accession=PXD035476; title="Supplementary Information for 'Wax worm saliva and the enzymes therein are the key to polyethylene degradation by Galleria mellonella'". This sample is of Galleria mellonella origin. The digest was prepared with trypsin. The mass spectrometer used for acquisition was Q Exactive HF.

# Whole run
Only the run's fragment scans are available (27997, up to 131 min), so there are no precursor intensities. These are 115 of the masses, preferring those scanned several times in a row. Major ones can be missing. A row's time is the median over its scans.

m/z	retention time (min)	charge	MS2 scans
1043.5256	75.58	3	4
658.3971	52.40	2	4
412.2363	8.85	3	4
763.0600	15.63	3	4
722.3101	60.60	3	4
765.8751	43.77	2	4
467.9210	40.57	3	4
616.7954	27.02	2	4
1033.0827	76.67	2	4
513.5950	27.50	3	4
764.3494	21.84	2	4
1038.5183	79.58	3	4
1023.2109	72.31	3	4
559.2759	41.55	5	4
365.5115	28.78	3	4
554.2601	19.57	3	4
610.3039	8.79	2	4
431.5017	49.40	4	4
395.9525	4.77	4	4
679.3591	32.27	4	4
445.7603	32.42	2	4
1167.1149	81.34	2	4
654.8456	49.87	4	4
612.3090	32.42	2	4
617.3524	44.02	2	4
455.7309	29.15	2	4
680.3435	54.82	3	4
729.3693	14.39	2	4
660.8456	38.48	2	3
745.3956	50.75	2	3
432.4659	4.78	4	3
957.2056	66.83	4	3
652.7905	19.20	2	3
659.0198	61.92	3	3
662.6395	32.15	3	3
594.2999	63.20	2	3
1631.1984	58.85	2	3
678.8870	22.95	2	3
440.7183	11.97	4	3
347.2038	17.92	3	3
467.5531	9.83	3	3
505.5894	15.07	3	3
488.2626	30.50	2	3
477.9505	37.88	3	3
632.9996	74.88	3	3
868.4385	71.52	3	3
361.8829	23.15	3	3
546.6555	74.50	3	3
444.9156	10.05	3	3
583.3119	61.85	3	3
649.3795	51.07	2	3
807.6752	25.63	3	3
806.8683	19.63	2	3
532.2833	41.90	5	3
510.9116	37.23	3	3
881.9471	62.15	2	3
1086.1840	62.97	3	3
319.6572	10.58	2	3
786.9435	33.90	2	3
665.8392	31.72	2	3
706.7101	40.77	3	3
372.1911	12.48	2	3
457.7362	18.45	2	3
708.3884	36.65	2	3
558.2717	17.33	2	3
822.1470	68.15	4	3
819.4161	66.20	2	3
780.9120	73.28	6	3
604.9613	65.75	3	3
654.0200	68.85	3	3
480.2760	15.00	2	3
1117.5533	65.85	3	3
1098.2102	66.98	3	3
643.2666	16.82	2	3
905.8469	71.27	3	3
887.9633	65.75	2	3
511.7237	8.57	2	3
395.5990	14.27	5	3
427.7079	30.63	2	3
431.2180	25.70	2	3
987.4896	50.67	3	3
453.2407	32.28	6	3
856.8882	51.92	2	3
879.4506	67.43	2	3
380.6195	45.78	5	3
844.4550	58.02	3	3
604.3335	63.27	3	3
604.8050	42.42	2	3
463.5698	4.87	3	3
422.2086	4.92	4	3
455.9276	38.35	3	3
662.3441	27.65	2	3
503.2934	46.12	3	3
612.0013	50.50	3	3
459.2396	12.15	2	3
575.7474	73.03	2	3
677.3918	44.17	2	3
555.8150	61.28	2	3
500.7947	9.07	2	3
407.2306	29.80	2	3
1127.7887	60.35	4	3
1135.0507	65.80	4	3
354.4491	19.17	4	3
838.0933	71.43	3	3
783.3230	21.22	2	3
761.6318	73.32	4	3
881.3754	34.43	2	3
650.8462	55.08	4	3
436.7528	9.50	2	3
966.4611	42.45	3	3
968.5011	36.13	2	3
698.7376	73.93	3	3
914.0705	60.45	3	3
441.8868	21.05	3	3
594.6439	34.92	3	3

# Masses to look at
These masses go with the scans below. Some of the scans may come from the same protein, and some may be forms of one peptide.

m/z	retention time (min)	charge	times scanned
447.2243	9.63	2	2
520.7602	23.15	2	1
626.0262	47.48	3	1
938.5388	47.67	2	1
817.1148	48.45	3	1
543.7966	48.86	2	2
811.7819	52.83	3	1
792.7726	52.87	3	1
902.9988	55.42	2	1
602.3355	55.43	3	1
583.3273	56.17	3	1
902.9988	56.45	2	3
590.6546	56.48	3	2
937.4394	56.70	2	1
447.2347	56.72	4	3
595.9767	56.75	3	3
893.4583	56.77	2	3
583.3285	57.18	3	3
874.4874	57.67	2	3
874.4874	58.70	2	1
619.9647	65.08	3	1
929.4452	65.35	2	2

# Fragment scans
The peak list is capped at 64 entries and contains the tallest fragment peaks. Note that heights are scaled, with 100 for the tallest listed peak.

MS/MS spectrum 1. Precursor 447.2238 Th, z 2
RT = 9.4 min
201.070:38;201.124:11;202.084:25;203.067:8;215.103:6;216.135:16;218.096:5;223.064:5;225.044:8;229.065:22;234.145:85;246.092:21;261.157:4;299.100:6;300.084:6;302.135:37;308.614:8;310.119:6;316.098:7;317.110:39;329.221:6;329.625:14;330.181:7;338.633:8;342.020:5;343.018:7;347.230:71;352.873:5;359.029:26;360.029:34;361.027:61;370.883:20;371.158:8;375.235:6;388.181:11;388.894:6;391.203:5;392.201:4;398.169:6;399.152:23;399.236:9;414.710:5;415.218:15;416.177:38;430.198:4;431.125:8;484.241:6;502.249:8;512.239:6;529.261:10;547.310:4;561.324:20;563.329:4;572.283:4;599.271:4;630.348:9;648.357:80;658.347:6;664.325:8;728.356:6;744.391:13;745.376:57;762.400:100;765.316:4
Marked peaks:
m/z 201.124: LS internal
m/z 202.084: NS internal
m/z 203.067: SD internal
m/z 215.103: DV internal
m/z 216.135: y2-H2O
m/z 218.096: a2
m/z 229.065: b2-NH3
m/z 234.145: y2
m/z 246.092: b2
m/z 299.100: NSD-H2O internal
m/z 302.135: SDV internal
m/z 316.098: b3-NH3
m/z 317.110: NSD internal
m/z 329.221: y3-H2O
m/z 347.230: y3
m/z 415.218: SDVL internal
m/z 416.177: NSDV internal
m/z 431.125: b4-NH3
m/z 561.324: y5
m/z 630.348: y6-H2O
m/z 648.357: y6
m/z 744.391: y7-H2O
m/z 745.376: y7-NH3
m/z 762.400: y7
Peptide call: MNSDVLSK
Est. probability: 0.99

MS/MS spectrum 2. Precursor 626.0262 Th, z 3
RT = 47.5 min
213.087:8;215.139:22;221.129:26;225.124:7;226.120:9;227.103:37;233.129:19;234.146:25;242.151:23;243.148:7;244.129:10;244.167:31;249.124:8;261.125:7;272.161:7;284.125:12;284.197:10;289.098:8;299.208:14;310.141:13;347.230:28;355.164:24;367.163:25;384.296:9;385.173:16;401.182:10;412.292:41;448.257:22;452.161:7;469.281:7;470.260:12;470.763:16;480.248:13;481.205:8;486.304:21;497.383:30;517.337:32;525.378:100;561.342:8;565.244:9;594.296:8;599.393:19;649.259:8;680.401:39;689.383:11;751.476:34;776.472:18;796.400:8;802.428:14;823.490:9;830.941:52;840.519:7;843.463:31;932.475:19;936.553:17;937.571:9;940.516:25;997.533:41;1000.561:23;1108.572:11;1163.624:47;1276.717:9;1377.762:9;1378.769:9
Marked peaks:
m/z 234.146: y2
m/z 284.197: GLI internal
m/z 299.208: b3
m/z 347.230: y3
m/z 355.164: PEQ internal
m/z 384.296: a4
m/z 412.292: b4
m/z 470.763: y8^2
m/z 497.383: a5
m/z 517.337: y5
m/z 525.378: b5
m/z 594.296: PYYGI internal
m/z 680.401: y6
m/z 751.476: b7
m/z 843.463: y7
m/z 936.553: b9
m/z 940.516: y8
m/z 997.533: y9
m/z 1108.572: y10-NH3
Peptide call: KGLIIPEQGPYYGILSK
Est. probability: 0.99

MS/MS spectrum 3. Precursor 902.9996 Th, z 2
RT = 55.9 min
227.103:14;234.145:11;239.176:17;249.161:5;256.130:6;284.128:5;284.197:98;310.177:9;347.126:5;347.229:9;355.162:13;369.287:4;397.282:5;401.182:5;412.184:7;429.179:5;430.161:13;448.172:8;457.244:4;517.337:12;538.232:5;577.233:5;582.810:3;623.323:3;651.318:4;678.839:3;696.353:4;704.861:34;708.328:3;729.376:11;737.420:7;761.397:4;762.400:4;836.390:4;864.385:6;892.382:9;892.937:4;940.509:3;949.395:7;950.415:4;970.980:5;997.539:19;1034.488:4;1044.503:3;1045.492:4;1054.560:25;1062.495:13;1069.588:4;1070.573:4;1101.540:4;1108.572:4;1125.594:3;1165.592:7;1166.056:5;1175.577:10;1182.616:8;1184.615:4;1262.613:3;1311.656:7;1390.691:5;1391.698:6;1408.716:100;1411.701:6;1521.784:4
Marked peaks: nothing assigned
Peptide call: no confident match

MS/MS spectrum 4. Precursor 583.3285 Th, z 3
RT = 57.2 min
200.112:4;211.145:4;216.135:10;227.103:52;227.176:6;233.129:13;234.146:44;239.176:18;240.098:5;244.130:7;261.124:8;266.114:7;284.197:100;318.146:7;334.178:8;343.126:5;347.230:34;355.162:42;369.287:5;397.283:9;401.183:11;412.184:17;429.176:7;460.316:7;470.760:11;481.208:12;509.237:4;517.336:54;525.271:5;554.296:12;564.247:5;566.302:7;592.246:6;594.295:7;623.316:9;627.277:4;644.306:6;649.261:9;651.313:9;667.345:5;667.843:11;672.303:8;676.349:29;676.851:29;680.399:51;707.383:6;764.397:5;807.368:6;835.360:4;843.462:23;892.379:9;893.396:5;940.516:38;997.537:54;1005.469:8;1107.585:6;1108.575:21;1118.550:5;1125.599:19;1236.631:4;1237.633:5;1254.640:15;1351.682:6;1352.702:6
Against scan 2, this peptide measures about 128.09 Da lighter. The peaks in common include that scan's y2, y3, y5, y6, y7, y8, y8^2 and y9. Moved by the same mass: scan 2's b4 to 284.197 (b3 here), b5 to 397.283 (b4 here).
Marked peaks:
m/z 211.145: IP internal
m/z 216.135: y2-H2O
m/z 227.103: PE internal
m/z 227.176: LI internal
m/z 233.129: PY-CO internal
m/z 234.146: y2
m/z 261.124: PY internal
m/z 284.197: b3
m/z 318.146: GPY internal
m/z 334.178: YGI internal
m/z 347.230: y3
m/z 355.162: PEQ internal
m/z 369.287: a4
m/z 397.283: b4
m/z 412.184: PEQG internal
m/z 460.316: y4
m/z 470.760: y8^2
m/z 481.208: GPYY internal
m/z 509.237: PEQGP internal
m/z 517.336: y5
m/z 554.296: y10-H2O^2
m/z 594.295: PYYGI internal
m/z 667.345: y12-H2O^2
m/z 667.843: y12-NH3^2
m/z 672.303: PEQGPY internal
m/z 676.349: y12^2
m/z 676.851: y12^2+i
m/z 680.399: y6
m/z 707.383: PYYGIL internal
m/z 843.462: y7
m/z 940.516: y8
m/z 997.537: y9
m/z 1107.585: y10-H2O
m/z 1108.575: y10-NH3
m/z 1125.599: y10
m/z 1236.631: y11-H2O
m/z 1237.633: y11-H2O+i
m/z 1254.640: y11
m/z 1351.682: y12
Peptide call: GLIIPEQGPYYGILSK
Est. probability: 0.99

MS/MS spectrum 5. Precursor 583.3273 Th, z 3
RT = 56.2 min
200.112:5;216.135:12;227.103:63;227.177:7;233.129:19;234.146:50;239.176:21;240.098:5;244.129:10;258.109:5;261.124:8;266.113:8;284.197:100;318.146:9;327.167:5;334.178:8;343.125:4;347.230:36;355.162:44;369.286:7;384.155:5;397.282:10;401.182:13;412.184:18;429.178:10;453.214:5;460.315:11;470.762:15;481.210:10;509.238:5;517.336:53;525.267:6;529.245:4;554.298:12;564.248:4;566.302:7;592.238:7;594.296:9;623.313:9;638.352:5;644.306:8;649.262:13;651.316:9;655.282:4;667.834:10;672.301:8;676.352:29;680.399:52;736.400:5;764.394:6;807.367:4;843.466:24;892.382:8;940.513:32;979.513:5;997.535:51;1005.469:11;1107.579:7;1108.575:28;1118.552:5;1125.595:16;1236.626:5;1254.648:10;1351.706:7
The same precursor as scan 4. The peaks in common include that scan's y7, y8, y8^2, y9, y10, y11, y12 and y12^2.
Marked peaks:
m/z 216.135: y2-H2O
m/z 227.103: PE internal
m/z 227.177: LI internal
m/z 233.129: PY-CO internal
m/z 234.146: y2
m/z 240.098: EQ-H2O internal
m/z 258.109: EQ internal
m/z 261.124: PY internal
m/z 284.197: b3
m/z 318.146: GPY internal
m/z 334.178: YGI internal
m/z 347.230: y3
m/z 355.162: PEQ internal
m/z 369.286: a4
m/z 384.155: YYG internal
m/z 397.282: b4
m/z 412.184: PEQG internal
m/z 460.315: y4
m/z 470.762: y8^2
m/z 481.210: GPYY internal
m/z 509.238: PEQGP internal
m/z 517.336: y5
m/z 554.298: y10-H2O^2
m/z 594.296: PYYGI internal
m/z 667.834: y12-NH3^2
m/z 672.301: PEQGPY internal
m/z 676.352: y12^2
m/z 680.399: y6
m/z 843.466: y7
m/z 940.513: y8
m/z 997.535: y9
m/z 1107.579: y10-H2O
m/z 1108.575: y10-NH3
m/z 1125.595: y10
m/z 1236.626: y11-H2O
m/z 1254.648: y11
m/z 1351.706: y12
Peptide call: GLIIPEQGPYYGILSK
Est. probability: 0.99

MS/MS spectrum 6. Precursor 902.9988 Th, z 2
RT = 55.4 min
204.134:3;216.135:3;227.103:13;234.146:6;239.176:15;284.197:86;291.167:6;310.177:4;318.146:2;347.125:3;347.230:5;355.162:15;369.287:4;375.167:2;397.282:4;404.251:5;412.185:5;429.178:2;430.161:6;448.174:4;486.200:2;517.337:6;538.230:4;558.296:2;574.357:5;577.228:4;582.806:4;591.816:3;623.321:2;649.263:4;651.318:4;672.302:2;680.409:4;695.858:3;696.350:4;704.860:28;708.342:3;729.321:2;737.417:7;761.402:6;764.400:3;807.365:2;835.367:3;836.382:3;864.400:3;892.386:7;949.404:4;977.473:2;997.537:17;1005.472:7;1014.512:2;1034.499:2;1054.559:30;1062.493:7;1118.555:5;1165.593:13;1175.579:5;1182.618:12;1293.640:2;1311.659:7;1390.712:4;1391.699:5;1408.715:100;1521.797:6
Marked peaks: nothing assigned
Peptide call: none found

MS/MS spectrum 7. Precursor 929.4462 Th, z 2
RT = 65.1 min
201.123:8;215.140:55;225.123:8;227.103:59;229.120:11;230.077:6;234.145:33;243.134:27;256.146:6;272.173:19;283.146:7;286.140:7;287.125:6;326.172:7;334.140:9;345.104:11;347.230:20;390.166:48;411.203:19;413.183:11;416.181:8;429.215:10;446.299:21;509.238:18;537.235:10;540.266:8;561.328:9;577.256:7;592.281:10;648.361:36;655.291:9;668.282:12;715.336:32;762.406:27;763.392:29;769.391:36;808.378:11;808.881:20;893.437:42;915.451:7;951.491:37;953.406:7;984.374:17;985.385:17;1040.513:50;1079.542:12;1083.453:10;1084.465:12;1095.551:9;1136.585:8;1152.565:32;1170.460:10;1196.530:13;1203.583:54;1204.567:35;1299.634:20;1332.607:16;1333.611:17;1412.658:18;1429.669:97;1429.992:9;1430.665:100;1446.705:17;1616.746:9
Against scan 1, this peptide measures about 964.44 Da heavier. Recurring here: scan 1's y2, y3, y5, y6 and y7.
Marked peaks:
m/z 201.123: LS internal
m/z 215.140: a2
m/z 225.123: b2-H2O
m/z 227.103: PE internal
m/z 234.145: y2
m/z 243.134: b2
m/z 347.230: y3
m/z 390.166: PEY internal
m/z 411.203: b3-H2O
m/z 413.183: WPE internal
m/z 416.181: NSDV internal
m/z 429.215: b3
m/z 446.299: y4
m/z 537.235: PEYF internal
m/z 561.328: y5
m/z 648.361: y6
m/z 668.282: PEYFM internal
m/z 715.336: y12^2
m/z 762.406: y7
m/z 808.378: y13^2
m/z 808.881: y13^2+i
m/z 893.437: y8
m/z 1040.513: y9
m/z 1203.583: y10
m/z 1332.607: y11
m/z 1333.611: y11+i
m/z 1412.658: y12-NH3
m/z 1429.669: y12
m/z 1430.665: y12+i
Peptide call: EIWPEYFMNSDVLSK
Est. probability: 0.99

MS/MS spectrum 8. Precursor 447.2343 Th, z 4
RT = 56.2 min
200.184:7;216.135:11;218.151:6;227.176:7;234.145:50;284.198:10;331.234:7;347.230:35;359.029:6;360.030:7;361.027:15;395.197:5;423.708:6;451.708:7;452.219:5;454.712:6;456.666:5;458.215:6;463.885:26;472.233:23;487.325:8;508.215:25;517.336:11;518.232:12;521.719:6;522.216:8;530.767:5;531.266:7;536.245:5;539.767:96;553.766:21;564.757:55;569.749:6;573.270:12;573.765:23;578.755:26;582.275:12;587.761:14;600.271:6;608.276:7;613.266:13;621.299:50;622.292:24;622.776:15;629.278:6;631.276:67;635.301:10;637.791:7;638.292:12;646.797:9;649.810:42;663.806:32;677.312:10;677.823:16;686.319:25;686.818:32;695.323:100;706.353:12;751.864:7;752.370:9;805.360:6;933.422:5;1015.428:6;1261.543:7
Marked peaks:
m/z 216.135: y2-H2O
m/z 234.145: y2
m/z 284.198: b3
m/z 347.230: y3
m/z 517.336: y5
m/z 637.791: y11-H2O^2
m/z 646.797: y11^2
m/z 686.319: y12-H2O^2
m/z 686.818: y12-H2O^2+i
m/z 695.323: y12^2
m/z 751.864: y13^2
m/z 752.370: y13^2+i
Peptide call: GLIIPEQGPYYGILSK with a calcium ion in place of two protons (+37.947 Da) (unlocalised)
Est. probability: 0.40

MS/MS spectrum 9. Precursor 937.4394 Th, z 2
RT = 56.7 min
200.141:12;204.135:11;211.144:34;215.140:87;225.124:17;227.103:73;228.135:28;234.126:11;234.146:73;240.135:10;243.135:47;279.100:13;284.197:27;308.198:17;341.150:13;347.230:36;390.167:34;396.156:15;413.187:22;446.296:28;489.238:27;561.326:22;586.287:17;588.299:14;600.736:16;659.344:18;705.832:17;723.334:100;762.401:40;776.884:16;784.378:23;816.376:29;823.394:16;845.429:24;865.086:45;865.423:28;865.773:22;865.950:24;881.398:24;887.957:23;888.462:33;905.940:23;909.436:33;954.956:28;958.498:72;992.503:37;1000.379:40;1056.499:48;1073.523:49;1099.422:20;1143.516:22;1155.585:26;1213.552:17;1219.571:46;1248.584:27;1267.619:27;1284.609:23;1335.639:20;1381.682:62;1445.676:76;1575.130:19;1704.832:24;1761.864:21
Compared with scan 7, the neutral mass is about 15.99 Da heavier. Shared peaks include scan 7's b2, y2, y3, y4, y5 and y7. Shifted by that mass, divided by the ion's charge: scan 7's y8 to 909.436, y9 to 1056.499, y10 to 1219.571, y12 to 1445.676, y12^2 to 723.334.
Marked peaks:
m/z 215.140: a2
m/z 225.124: b2-H2O
m/z 234.146: y2
m/z 243.135: b2
m/z 347.230: y3
m/z 390.167: PEY internal
m/z 446.296: y4
m/z 561.326: y5
m/z 723.334: y12^2
m/z 762.401: y7
m/z 784.378: y13-CH4SO^2
m/z 816.376: y13^2
m/z 909.436: y8
m/z 992.503: y9-CH4SO
m/z 1056.499: y9
m/z 1219.571: y10
m/z 1284.609: y11-CH4SO
m/z 1445.676: y12
Peptide call: EIWPEYFM(ox)NSDVLSK
Est. probability: 0.99

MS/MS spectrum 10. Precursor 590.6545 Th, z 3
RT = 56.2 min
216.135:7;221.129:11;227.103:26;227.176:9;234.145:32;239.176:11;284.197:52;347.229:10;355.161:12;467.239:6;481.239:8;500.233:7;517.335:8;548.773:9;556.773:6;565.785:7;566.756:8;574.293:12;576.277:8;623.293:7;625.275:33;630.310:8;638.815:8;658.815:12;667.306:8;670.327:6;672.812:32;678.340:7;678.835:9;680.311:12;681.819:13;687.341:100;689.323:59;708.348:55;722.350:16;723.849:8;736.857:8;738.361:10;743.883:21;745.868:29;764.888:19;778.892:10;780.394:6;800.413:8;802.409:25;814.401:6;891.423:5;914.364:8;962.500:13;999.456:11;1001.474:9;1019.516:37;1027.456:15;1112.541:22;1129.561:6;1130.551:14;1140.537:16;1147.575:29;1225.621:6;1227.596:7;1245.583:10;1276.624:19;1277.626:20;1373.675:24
Marked peaks: nothing assigned
Peptide call: no reliable match

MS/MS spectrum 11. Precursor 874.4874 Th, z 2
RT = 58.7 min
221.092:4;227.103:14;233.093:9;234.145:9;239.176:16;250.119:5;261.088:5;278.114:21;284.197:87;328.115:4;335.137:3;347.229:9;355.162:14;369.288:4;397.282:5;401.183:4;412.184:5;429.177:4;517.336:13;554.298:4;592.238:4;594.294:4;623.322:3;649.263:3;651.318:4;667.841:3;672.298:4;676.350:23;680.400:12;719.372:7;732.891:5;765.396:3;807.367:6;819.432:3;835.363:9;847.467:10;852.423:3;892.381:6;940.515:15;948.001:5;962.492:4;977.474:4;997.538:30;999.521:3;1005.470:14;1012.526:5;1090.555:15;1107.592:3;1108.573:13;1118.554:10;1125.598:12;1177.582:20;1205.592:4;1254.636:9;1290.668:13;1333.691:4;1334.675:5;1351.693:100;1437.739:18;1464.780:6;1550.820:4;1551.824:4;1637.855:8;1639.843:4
Same neutral mass as scan 5, in a different charge state, but 3 min later. Recurring here: that scan's y5, y6, y8, y9, y10, y11, y12 and y12^2.
Marked peaks:
m/z 221.092: YG internal
m/z 227.103: PE internal
m/z 234.145: y2
m/z 284.197: b3
m/z 347.229: y3
m/z 355.162: PEQ internal
m/z 369.288: a4
m/z 397.282: b4
m/z 412.184: PEQG internal
m/z 517.336: y5
m/z 554.298: y10-H2O^2
m/z 594.294: PYYGI internal
m/z 667.841: y12-NH3^2
m/z 672.298: PEQGPY internal
m/z 676.350: y12^2
m/z 680.400: y6
m/z 732.891: y13^2
m/z 940.515: y8
m/z 997.538: y9
m/z 1107.592: y10-H2O
m/z 1108.573: y10-NH3
m/z 1125.598: y10
m/z 1254.636: y11
m/z 1333.691: y12-H2O
m/z 1334.675: y12-NH3
m/z 1351.693: y12
m/z 1464.780: y13
Peptide call: GLIIPEQGPYYGILSK
Est. probability: 0.99

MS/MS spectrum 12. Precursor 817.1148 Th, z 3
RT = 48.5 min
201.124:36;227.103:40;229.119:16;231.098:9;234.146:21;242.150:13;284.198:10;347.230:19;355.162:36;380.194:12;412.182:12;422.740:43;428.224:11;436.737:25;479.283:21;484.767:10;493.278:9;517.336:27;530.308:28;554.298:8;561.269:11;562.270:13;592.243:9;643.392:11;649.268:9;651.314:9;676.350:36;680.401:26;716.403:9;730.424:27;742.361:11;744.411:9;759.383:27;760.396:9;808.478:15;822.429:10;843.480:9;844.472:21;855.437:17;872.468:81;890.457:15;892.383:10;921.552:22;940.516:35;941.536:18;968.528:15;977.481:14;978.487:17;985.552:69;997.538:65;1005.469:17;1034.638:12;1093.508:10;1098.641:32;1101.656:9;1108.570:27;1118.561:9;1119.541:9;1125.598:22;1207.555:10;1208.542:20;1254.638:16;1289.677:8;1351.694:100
Relative to scan 2, the neutral mass is about 573.27 Da heavier. Recurring here: scan 2's y2, y3, y5, y6, y8 and y9. Moved by the same mass: scan 2's b3 to 872.468 (b7 here), b4 to 985.552 (b8 here), b5 to 1098.641 (b9 here).
Marked peaks:
m/z 201.124: LS internal
m/z 227.103: PE internal
m/z 234.146: y2
m/z 242.150: b2
m/z 284.198: GLI internal
m/z 347.230: y3
m/z 355.162: PEQ internal
m/z 380.194: b6^2
m/z 412.182: PEQG internal
m/z 428.224: b7-NH3^2
m/z 436.737: b7^2
m/z 484.767: b8-NH3^2
m/z 493.278: b8^2
m/z 517.336: y5
m/z 554.298: y10-H2O^2
m/z 676.350: y12^2
m/z 680.401: y6
m/z 742.361: b6-NH3
m/z 759.383: b6
m/z 844.472: a7
m/z 855.437: b7-NH3
m/z 872.468: b7
m/z 921.552: b8-CH4SO
m/z 940.516: y8
m/z 968.528: b8-NH3
m/z 985.552: b8
m/z 997.538: y9
m/z 1034.638: b9-CH4SO
m/z 1098.641: b9
m/z 1108.570: y10-NH3
m/z 1125.598: y10
m/z 1254.638: y11
m/z 1351.694: y12
Peptide call: IQM(ox)QK(cam)GLIIPEQGPYYGILSK
Est. probability: 0.70

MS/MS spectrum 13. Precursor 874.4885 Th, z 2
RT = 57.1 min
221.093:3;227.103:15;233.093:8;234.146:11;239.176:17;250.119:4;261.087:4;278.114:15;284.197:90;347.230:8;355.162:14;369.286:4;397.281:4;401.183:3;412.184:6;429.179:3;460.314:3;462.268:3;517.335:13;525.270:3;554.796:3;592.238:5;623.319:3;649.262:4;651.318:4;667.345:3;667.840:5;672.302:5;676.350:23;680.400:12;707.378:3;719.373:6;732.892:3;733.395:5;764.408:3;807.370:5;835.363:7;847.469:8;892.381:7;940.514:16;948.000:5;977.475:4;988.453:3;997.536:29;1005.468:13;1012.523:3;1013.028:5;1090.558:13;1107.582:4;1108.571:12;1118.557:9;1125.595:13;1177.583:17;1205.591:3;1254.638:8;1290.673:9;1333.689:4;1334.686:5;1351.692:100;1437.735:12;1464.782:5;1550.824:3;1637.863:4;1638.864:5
The same neutral mass as scan 4, in a different charge state and at about the same time. The peaks in common include scan 4's y5, y6, y8, y9, y10, y11, y12 and y12^2.
Marked peaks:
m/z 221.093: YG internal
m/z 227.103: PE internal
m/z 234.146: y2
m/z 284.197: b3
m/z 347.230: y3
m/z 355.162: PEQ internal
m/z 369.286: a4
m/z 397.281: b4
m/z 412.184: PEQG internal
m/z 460.314: y4
m/z 517.335: y5
m/z 667.345: y12-H2O^2
m/z 667.840: y12-NH3^2
m/z 672.302: PEQGPY internal
m/z 676.350: y12^2
m/z 680.400: y6
m/z 707.378: PYYGIL internal
m/z 732.892: y13^2
m/z 733.395: y13^2+i
m/z 940.514: y8
m/z 997.536: y9
m/z 1107.582: y10-H2O
m/z 1108.571: y10-NH3
m/z 1125.595: y10
m/z 1254.638: y11
m/z 1333.689: y12-H2O
m/z 1334.686: y12-H2O+i
m/z 1351.692: y12
m/z 1464.782: y13
Peptide call: GLIIPEQGPYYGILSK
Est. probability: 0.99

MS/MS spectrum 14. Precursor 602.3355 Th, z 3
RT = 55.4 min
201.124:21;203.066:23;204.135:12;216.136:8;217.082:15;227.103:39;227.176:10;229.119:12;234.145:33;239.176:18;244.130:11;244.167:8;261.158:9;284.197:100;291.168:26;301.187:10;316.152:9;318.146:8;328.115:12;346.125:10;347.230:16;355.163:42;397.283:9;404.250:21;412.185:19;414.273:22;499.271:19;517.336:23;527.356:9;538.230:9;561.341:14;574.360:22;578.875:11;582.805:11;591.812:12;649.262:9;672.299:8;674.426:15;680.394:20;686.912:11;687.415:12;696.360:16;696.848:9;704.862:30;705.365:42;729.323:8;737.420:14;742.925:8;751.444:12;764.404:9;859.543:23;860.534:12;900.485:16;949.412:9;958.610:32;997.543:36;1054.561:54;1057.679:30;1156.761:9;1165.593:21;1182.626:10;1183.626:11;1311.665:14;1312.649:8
Marked peaks: nothing assigned
Peptide call: not identified

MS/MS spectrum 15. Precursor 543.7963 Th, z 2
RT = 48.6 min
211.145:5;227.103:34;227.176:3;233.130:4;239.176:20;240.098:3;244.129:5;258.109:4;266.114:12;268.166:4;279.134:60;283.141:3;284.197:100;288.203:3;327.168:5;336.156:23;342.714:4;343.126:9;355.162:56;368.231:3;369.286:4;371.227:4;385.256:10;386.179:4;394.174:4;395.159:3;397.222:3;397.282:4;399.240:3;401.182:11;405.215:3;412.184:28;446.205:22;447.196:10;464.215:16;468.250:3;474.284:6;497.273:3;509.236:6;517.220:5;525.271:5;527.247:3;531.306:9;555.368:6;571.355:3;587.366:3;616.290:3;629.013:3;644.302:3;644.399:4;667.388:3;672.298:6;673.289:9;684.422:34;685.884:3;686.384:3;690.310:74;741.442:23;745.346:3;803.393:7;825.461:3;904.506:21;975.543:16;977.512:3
Against scan 5, this peptide measures about 661.38 Da lighter. The peaks in common include scan 5's b3 and b4. Shifted by that mass: that scan's y8 to 279.134 (y2 here), y9 to 336.156 (y3 here), y10 to 464.215 (y4 here), y12 to 690.310 (y6 here).
Marked peaks:
m/z 279.134: y2
m/z 283.141: QGP internal
m/z 284.197: b3
m/z 336.156: y3
m/z 355.162: PEQ internal
m/z 369.286: a4
m/z 397.282: b4
m/z 412.184: PEQG internal
m/z 446.205: y4-H2O
m/z 464.215: y4
m/z 468.250: IPEQ internal
m/z 509.236: PEQGP internal
m/z 672.298: y6-H2O
m/z 673.289: y6-NH3
m/z 690.310: y6
m/z 803.393: y7
Peptide call: GLIIPEQGPY
Est. probability: 0.99

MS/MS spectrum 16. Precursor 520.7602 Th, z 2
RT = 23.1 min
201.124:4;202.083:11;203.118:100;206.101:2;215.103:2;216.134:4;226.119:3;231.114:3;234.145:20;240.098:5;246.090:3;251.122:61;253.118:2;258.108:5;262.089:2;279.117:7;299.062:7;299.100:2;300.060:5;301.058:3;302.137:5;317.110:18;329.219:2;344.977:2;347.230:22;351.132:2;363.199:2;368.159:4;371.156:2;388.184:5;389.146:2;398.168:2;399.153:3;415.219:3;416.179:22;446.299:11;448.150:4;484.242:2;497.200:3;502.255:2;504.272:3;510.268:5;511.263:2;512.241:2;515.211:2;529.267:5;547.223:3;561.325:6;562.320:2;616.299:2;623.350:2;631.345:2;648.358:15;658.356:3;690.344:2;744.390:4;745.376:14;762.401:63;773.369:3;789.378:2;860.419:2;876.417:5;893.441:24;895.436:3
Compared with scan 1, this peptide measures about 147.07 Da heavier. The peaks in common include scan 1's y2, y3, y5, y6 and y7.
Marked peaks:
m/z 201.124: LS internal
m/z 202.083: NS internal
m/z 215.103: DV internal
m/z 216.134: y2-H2O
m/z 234.145: y2
m/z 246.090: MN internal
m/z 251.122: a2
m/z 279.117: b2
m/z 299.100: NSD-H2O internal
m/z 302.137: SDV internal
m/z 317.110: NSD internal
m/z 329.219: y3-H2O
m/z 347.230: y3
m/z 415.219: SDVL internal
m/z 416.179: NSDV internal
m/z 446.299: y4
m/z 448.150: MNSD internal
m/z 512.241: parent-NH3^2
m/z 561.325: y5
m/z 648.358: y6
m/z 744.390: y7-H2O
m/z 745.376: y7-NH3
m/z 762.401: y7
m/z 876.417: y8-NH3
m/z 893.441: y8
Peptide call: FMNSDVLSK
Est. probability: 0.99

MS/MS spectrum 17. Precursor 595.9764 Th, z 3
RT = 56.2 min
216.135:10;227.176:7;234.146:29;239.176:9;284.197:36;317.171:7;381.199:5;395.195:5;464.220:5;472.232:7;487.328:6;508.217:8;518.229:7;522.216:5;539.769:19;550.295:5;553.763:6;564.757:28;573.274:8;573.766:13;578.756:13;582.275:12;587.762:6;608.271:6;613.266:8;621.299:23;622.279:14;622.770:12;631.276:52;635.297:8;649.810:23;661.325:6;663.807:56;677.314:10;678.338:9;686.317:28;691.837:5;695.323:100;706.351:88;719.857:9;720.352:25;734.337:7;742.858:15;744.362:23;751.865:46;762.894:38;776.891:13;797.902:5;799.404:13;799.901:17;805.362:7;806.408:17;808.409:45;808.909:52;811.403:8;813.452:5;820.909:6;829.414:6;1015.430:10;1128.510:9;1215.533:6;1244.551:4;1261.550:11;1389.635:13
Marked peaks:
m/z 216.135: y2-H2O
m/z 234.146: y2
m/z 284.197: b3
m/z 661.325: b6
m/z 686.317: y12-H2O^2
m/z 695.323: y12^2
m/z 742.858: y13-H2O^2
m/z 751.865: y13^2
m/z 799.404: y14-H2O^2
m/z 799.901: y14-NH3^2
m/z 808.409: y14^2
m/z 808.909: y14^2+i
m/z 1389.635: y12
Peptide call: GLIIPEQGPYYGILSK + a calcium ion in place of two protons (+37.947 Da) (site open)
Est. probability: 0.40

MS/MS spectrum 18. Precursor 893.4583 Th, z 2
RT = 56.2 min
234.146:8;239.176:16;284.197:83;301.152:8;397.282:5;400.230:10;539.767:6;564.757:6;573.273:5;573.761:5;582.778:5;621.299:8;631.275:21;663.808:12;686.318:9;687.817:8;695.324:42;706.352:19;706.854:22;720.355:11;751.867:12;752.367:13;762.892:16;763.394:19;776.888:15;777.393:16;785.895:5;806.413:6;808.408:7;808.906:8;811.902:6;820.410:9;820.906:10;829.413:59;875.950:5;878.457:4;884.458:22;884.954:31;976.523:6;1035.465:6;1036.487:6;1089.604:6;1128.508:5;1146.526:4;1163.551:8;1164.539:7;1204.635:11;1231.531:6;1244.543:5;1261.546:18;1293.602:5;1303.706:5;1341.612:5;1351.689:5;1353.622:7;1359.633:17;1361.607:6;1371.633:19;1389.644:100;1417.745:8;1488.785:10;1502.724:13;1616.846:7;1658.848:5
Marked peaks: nothing assigned
Peptide call: none found

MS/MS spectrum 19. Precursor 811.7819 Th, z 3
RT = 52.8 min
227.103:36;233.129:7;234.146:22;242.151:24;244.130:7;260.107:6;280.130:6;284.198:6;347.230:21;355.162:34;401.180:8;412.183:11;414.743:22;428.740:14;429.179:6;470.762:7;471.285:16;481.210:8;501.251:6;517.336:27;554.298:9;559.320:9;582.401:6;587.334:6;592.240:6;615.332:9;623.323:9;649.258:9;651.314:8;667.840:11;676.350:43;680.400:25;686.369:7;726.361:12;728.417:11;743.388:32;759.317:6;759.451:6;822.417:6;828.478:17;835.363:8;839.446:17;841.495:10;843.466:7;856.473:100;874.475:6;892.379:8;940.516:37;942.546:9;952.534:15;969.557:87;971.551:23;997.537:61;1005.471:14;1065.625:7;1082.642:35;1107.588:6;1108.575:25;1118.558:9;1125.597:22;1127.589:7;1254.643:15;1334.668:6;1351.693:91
Compared with scan 2, the neutral mass is about 557.27 Da heavier. Shared peaks include that scan's y2, y3, y5, y6, y7, y8, y8^2 and y9. Moved by the same mass: scan 2's b3 to 856.473 (b7 here), b4 to 969.557 (b8 here), b5 to 1082.642 (b9 here).
Marked peaks:
m/z 227.103: PE internal
m/z 234.146: y2
m/z 242.151: b2
m/z 260.107: QM internal
m/z 284.198: GLI internal
m/z 347.230: y3
m/z 355.162: PEQ internal
m/z 412.183: PEQG internal
m/z 428.740: b7^2
m/z 470.762: y8^2
m/z 481.210: GPYY internal
m/z 501.251: b4
m/z 517.336: y5
m/z 554.298: y10-H2O^2
m/z 667.840: y12-NH3^2
m/z 676.350: y12^2
m/z 680.400: y6
m/z 686.369: b5
m/z 726.361: b6-NH3
m/z 743.388: b6
m/z 828.478: a7
m/z 839.446: b7-NH3
m/z 843.466: y7
m/z 856.473: b7
m/z 940.516: y8
m/z 952.534: b8-NH3
m/z 969.557: b8
m/z 997.537: y9
m/z 1065.625: b9-NH3
m/z 1082.642: b9
m/z 1107.588: y10-H2O
m/z 1108.575: y10-NH3
m/z 1125.597: y10
m/z 1254.643: y11
m/z 1334.668: y12-NH3
m/z 1351.693: y12
Peptide call: IQMQK(cam)GLIIPEQGPYYGILSK
Est. probability: 0.70

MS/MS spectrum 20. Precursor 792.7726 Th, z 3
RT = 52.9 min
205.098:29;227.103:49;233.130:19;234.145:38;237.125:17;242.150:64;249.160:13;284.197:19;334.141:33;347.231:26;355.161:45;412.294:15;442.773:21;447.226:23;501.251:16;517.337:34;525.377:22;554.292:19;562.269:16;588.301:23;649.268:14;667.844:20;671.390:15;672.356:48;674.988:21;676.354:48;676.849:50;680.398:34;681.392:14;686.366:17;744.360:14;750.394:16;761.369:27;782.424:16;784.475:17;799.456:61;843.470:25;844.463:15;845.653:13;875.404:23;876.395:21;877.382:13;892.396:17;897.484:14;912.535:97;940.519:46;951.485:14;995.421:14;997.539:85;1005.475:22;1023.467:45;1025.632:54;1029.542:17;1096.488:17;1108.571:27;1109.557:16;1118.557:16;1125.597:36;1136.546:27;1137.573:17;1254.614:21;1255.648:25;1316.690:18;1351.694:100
Relative to scan 2, this peptide measures about 500.24 Da heavier. The peaks in common include scan 2's y2, y3, y5, y6, y7, y8 and y9. Moved by the same mass: scan 2's b3 to 799.456 (b7 here), b4 to 912.535 (b8 here), b5 to 1025.632 (b9 here).
Marked peaks:
m/z 227.103: PE internal
m/z 234.145: y2
m/z 242.150: b2
m/z 284.197: GLI internal
m/z 347.231: y3
m/z 355.161: PEQ internal
m/z 412.294: KGLI internal
m/z 501.251: b4
m/z 517.337: y5
m/z 554.292: y10-H2O^2
m/z 667.844: y12-NH3^2
m/z 676.354: y12^2
m/z 680.398: y6
m/z 681.392: b12-H2O^2
m/z 686.366: b6
m/z 782.424: b7-NH3
m/z 799.456: b7
m/z 843.470: y7
m/z 912.535: b8
m/z 940.519: y8
m/z 997.539: y9
m/z 1025.632: b9
m/z 1108.571: y10-NH3
m/z 1125.597: y10
m/z 1351.694: y12
Peptide call: IQMQKGLIIPEQGPYYGILSK
Est. probability: 0.99

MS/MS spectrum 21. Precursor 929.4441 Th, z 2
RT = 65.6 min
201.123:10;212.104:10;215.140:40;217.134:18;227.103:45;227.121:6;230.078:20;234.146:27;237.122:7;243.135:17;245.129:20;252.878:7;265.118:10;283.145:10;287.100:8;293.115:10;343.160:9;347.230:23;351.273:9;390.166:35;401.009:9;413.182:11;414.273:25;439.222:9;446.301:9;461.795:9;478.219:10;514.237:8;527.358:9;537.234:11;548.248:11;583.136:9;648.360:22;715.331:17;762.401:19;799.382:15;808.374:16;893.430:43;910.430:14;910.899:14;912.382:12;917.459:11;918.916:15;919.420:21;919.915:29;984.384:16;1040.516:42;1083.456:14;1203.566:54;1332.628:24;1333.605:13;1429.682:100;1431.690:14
Same precursor as scan 7. Recurring here: scan 7's y7, y8, y9, y10, y11, y12, y12^2 and y13^2.
Marked peaks:
m/z 201.123: LS internal
m/z 215.140: a2
m/z 227.103: PE internal
m/z 234.146: y2
m/z 243.135: b2
m/z 265.118: EY-CO internal
m/z 293.115: EY internal
m/z 347.230: y3
m/z 390.166: PEY internal
m/z 413.182: WPE internal
m/z 446.301: y4
m/z 537.234: PEYF internal
m/z 648.360: y6
m/z 715.331: y12^2
m/z 762.401: y7
m/z 799.382: y13-H2O^2
m/z 808.374: y13^2
m/z 893.430: y8
m/z 1040.516: y9
m/z 1203.566: y10
m/z 1332.628: y11
m/z 1429.682: y12
Peptide call: EIWPEYFMNSDVLSK
Est. probability: 0.99

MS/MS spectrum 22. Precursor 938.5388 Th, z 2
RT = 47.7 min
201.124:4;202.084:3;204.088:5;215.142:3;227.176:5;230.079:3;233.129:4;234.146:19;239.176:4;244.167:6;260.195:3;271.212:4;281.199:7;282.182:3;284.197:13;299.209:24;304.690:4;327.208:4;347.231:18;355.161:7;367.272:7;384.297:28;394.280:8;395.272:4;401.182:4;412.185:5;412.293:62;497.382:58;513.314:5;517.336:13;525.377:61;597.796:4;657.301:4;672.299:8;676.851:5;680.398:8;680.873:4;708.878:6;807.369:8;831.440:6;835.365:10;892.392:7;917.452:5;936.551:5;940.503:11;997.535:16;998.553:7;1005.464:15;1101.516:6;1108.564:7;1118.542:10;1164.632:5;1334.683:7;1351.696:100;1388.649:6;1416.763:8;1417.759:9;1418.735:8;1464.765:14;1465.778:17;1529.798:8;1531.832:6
The same neutral mass as scan 2, at another charge and at about the same time. Recurring here: scan 2's b5, b9, y2, y3, y5, y6, y8 and y9.
Marked peaks:
m/z 201.124: LS internal
m/z 227.176: LI internal
m/z 234.146: y2
m/z 271.212: a3
m/z 281.199: b3-H2O
m/z 282.182: b3-NH3
m/z 284.197: GLI internal
m/z 299.209: b3
m/z 347.231: y3
m/z 355.161: PEQ internal
m/z 384.297: a4
m/z 394.280: b4-H2O
m/z 395.272: b4-NH3
m/z 412.185: PEQG internal
m/z 412.293: b4
m/z 497.382: a5
m/z 517.336: y5
m/z 525.377: b5
m/z 672.299: PEQGPY internal
m/z 680.398: y6
m/z 708.878: b13^2
m/z 936.551: b9
m/z 940.503: y8
m/z 997.535: y9
m/z 1108.564: y10-NH3
m/z 1334.683: y12-NH3
m/z 1351.696: y12
m/z 1416.763: b13
m/z 1417.759: b13+i
m/z 1464.765: y13
m/z 1465.778: y13+i
Peptide call: KGLIIPEQGPYYGILSK
Est. probability: 0.99

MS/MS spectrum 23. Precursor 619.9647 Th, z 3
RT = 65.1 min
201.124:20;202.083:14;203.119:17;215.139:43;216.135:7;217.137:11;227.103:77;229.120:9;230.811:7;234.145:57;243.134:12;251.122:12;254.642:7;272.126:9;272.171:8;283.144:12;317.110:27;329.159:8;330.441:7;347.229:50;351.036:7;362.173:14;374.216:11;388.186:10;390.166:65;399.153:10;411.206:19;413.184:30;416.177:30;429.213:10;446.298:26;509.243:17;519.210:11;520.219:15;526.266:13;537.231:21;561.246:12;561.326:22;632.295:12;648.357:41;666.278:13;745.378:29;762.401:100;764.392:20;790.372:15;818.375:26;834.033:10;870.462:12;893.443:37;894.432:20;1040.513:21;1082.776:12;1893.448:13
Same neutral mass as scan 21, in a different charge state. The peaks in common include scan 21's b2, y2, y3, y4, y6, y7, y8 and y9.
Marked peaks:
m/z 201.124: LS internal
m/z 202.083: NS internal
m/z 215.139: a2
m/z 216.135: y2-H2O
m/z 227.103: PE internal
m/z 234.145: y2
m/z 243.134: b2
m/z 317.110: NSD internal
m/z 347.229: y3
m/z 390.166: PEY internal
m/z 411.206: b3-H2O
m/z 413.184: WPE internal
m/z 416.177: NSDV internal
m/z 429.213: b3
m/z 446.298: y4
m/z 526.266: b4
m/z 561.326: y5
m/z 648.357: y6
m/z 745.378: y7-NH3
m/z 762.401: y7
m/z 818.375: b6
m/z 893.443: y8
m/z 1040.513: y9
Peptide call: EIWPEYFMNSDVLSK
Est. probability: 0.99

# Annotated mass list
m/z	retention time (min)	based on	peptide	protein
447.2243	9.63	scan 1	MNSDVLSK	LOC113516268
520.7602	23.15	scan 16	FMNSDVLSK	LOC113516268
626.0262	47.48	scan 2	KGLIIPEQGPYYGILSK	LOC113516268
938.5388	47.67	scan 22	KGLIIPEQGPYYGILSK	LOC113516268
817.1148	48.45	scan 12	IQM(ox)QK(cam)GLIIPEQGPYYGILSK (uncertain)	LOC113516268, if the peptide is right
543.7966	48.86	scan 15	GLIIPEQGPY	LOC113516268
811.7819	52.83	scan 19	IQMQK(cam)GLIIPEQGPYYGILSK (uncertain)	LOC113516268, if the peptide is right
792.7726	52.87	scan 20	IQMQKGLIIPEQGPYYGILSK	LOC113516268
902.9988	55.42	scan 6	no label	-
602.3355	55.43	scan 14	no label	-
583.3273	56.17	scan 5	GLIIPEQGPYYGILSK	LOC113516268
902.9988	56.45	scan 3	no label	-
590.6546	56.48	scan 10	no label	-
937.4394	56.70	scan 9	EIWPEYFM(ox)NSDVLSK	LOC113516268
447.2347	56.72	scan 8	GLIIPEQGPYYGILSK and a calcium ion in place of two protons (+37.947 Da), position not fixed by the fragments (only a guess)	LOC113516268, if the peptide is right
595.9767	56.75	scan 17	GLIIPEQGPYYGILSK with a calcium ion in place of two protons (+37.947 Da) (unlocalised) (only a guess)	LOC113516268, if the peptide is right
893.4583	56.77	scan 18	no label	-
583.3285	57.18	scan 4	GLIIPEQGPYYGILSK	LOC113516268
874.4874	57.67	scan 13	GLIIPEQGPYYGILSK	LOC113516268
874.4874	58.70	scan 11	GLIIPEQGPYYGILSK	LOC113516268
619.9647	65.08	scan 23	EIWPEYFMNSDVLSK	LOC113516268
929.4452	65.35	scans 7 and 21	EIWPEYFMNSDVLSK	LOC113516268

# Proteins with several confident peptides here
- Scans 1, 2, 4, 5, 7, 9, 11, 13, 15, 16, 20, 21, 22 and 23: 7 peptides of Arylphorin (LOC113516268, Q24995). These scans cover residues 164-178 and 182-202 of its 702 residues. Scans 8, 12, 17 and 19 may belong here too.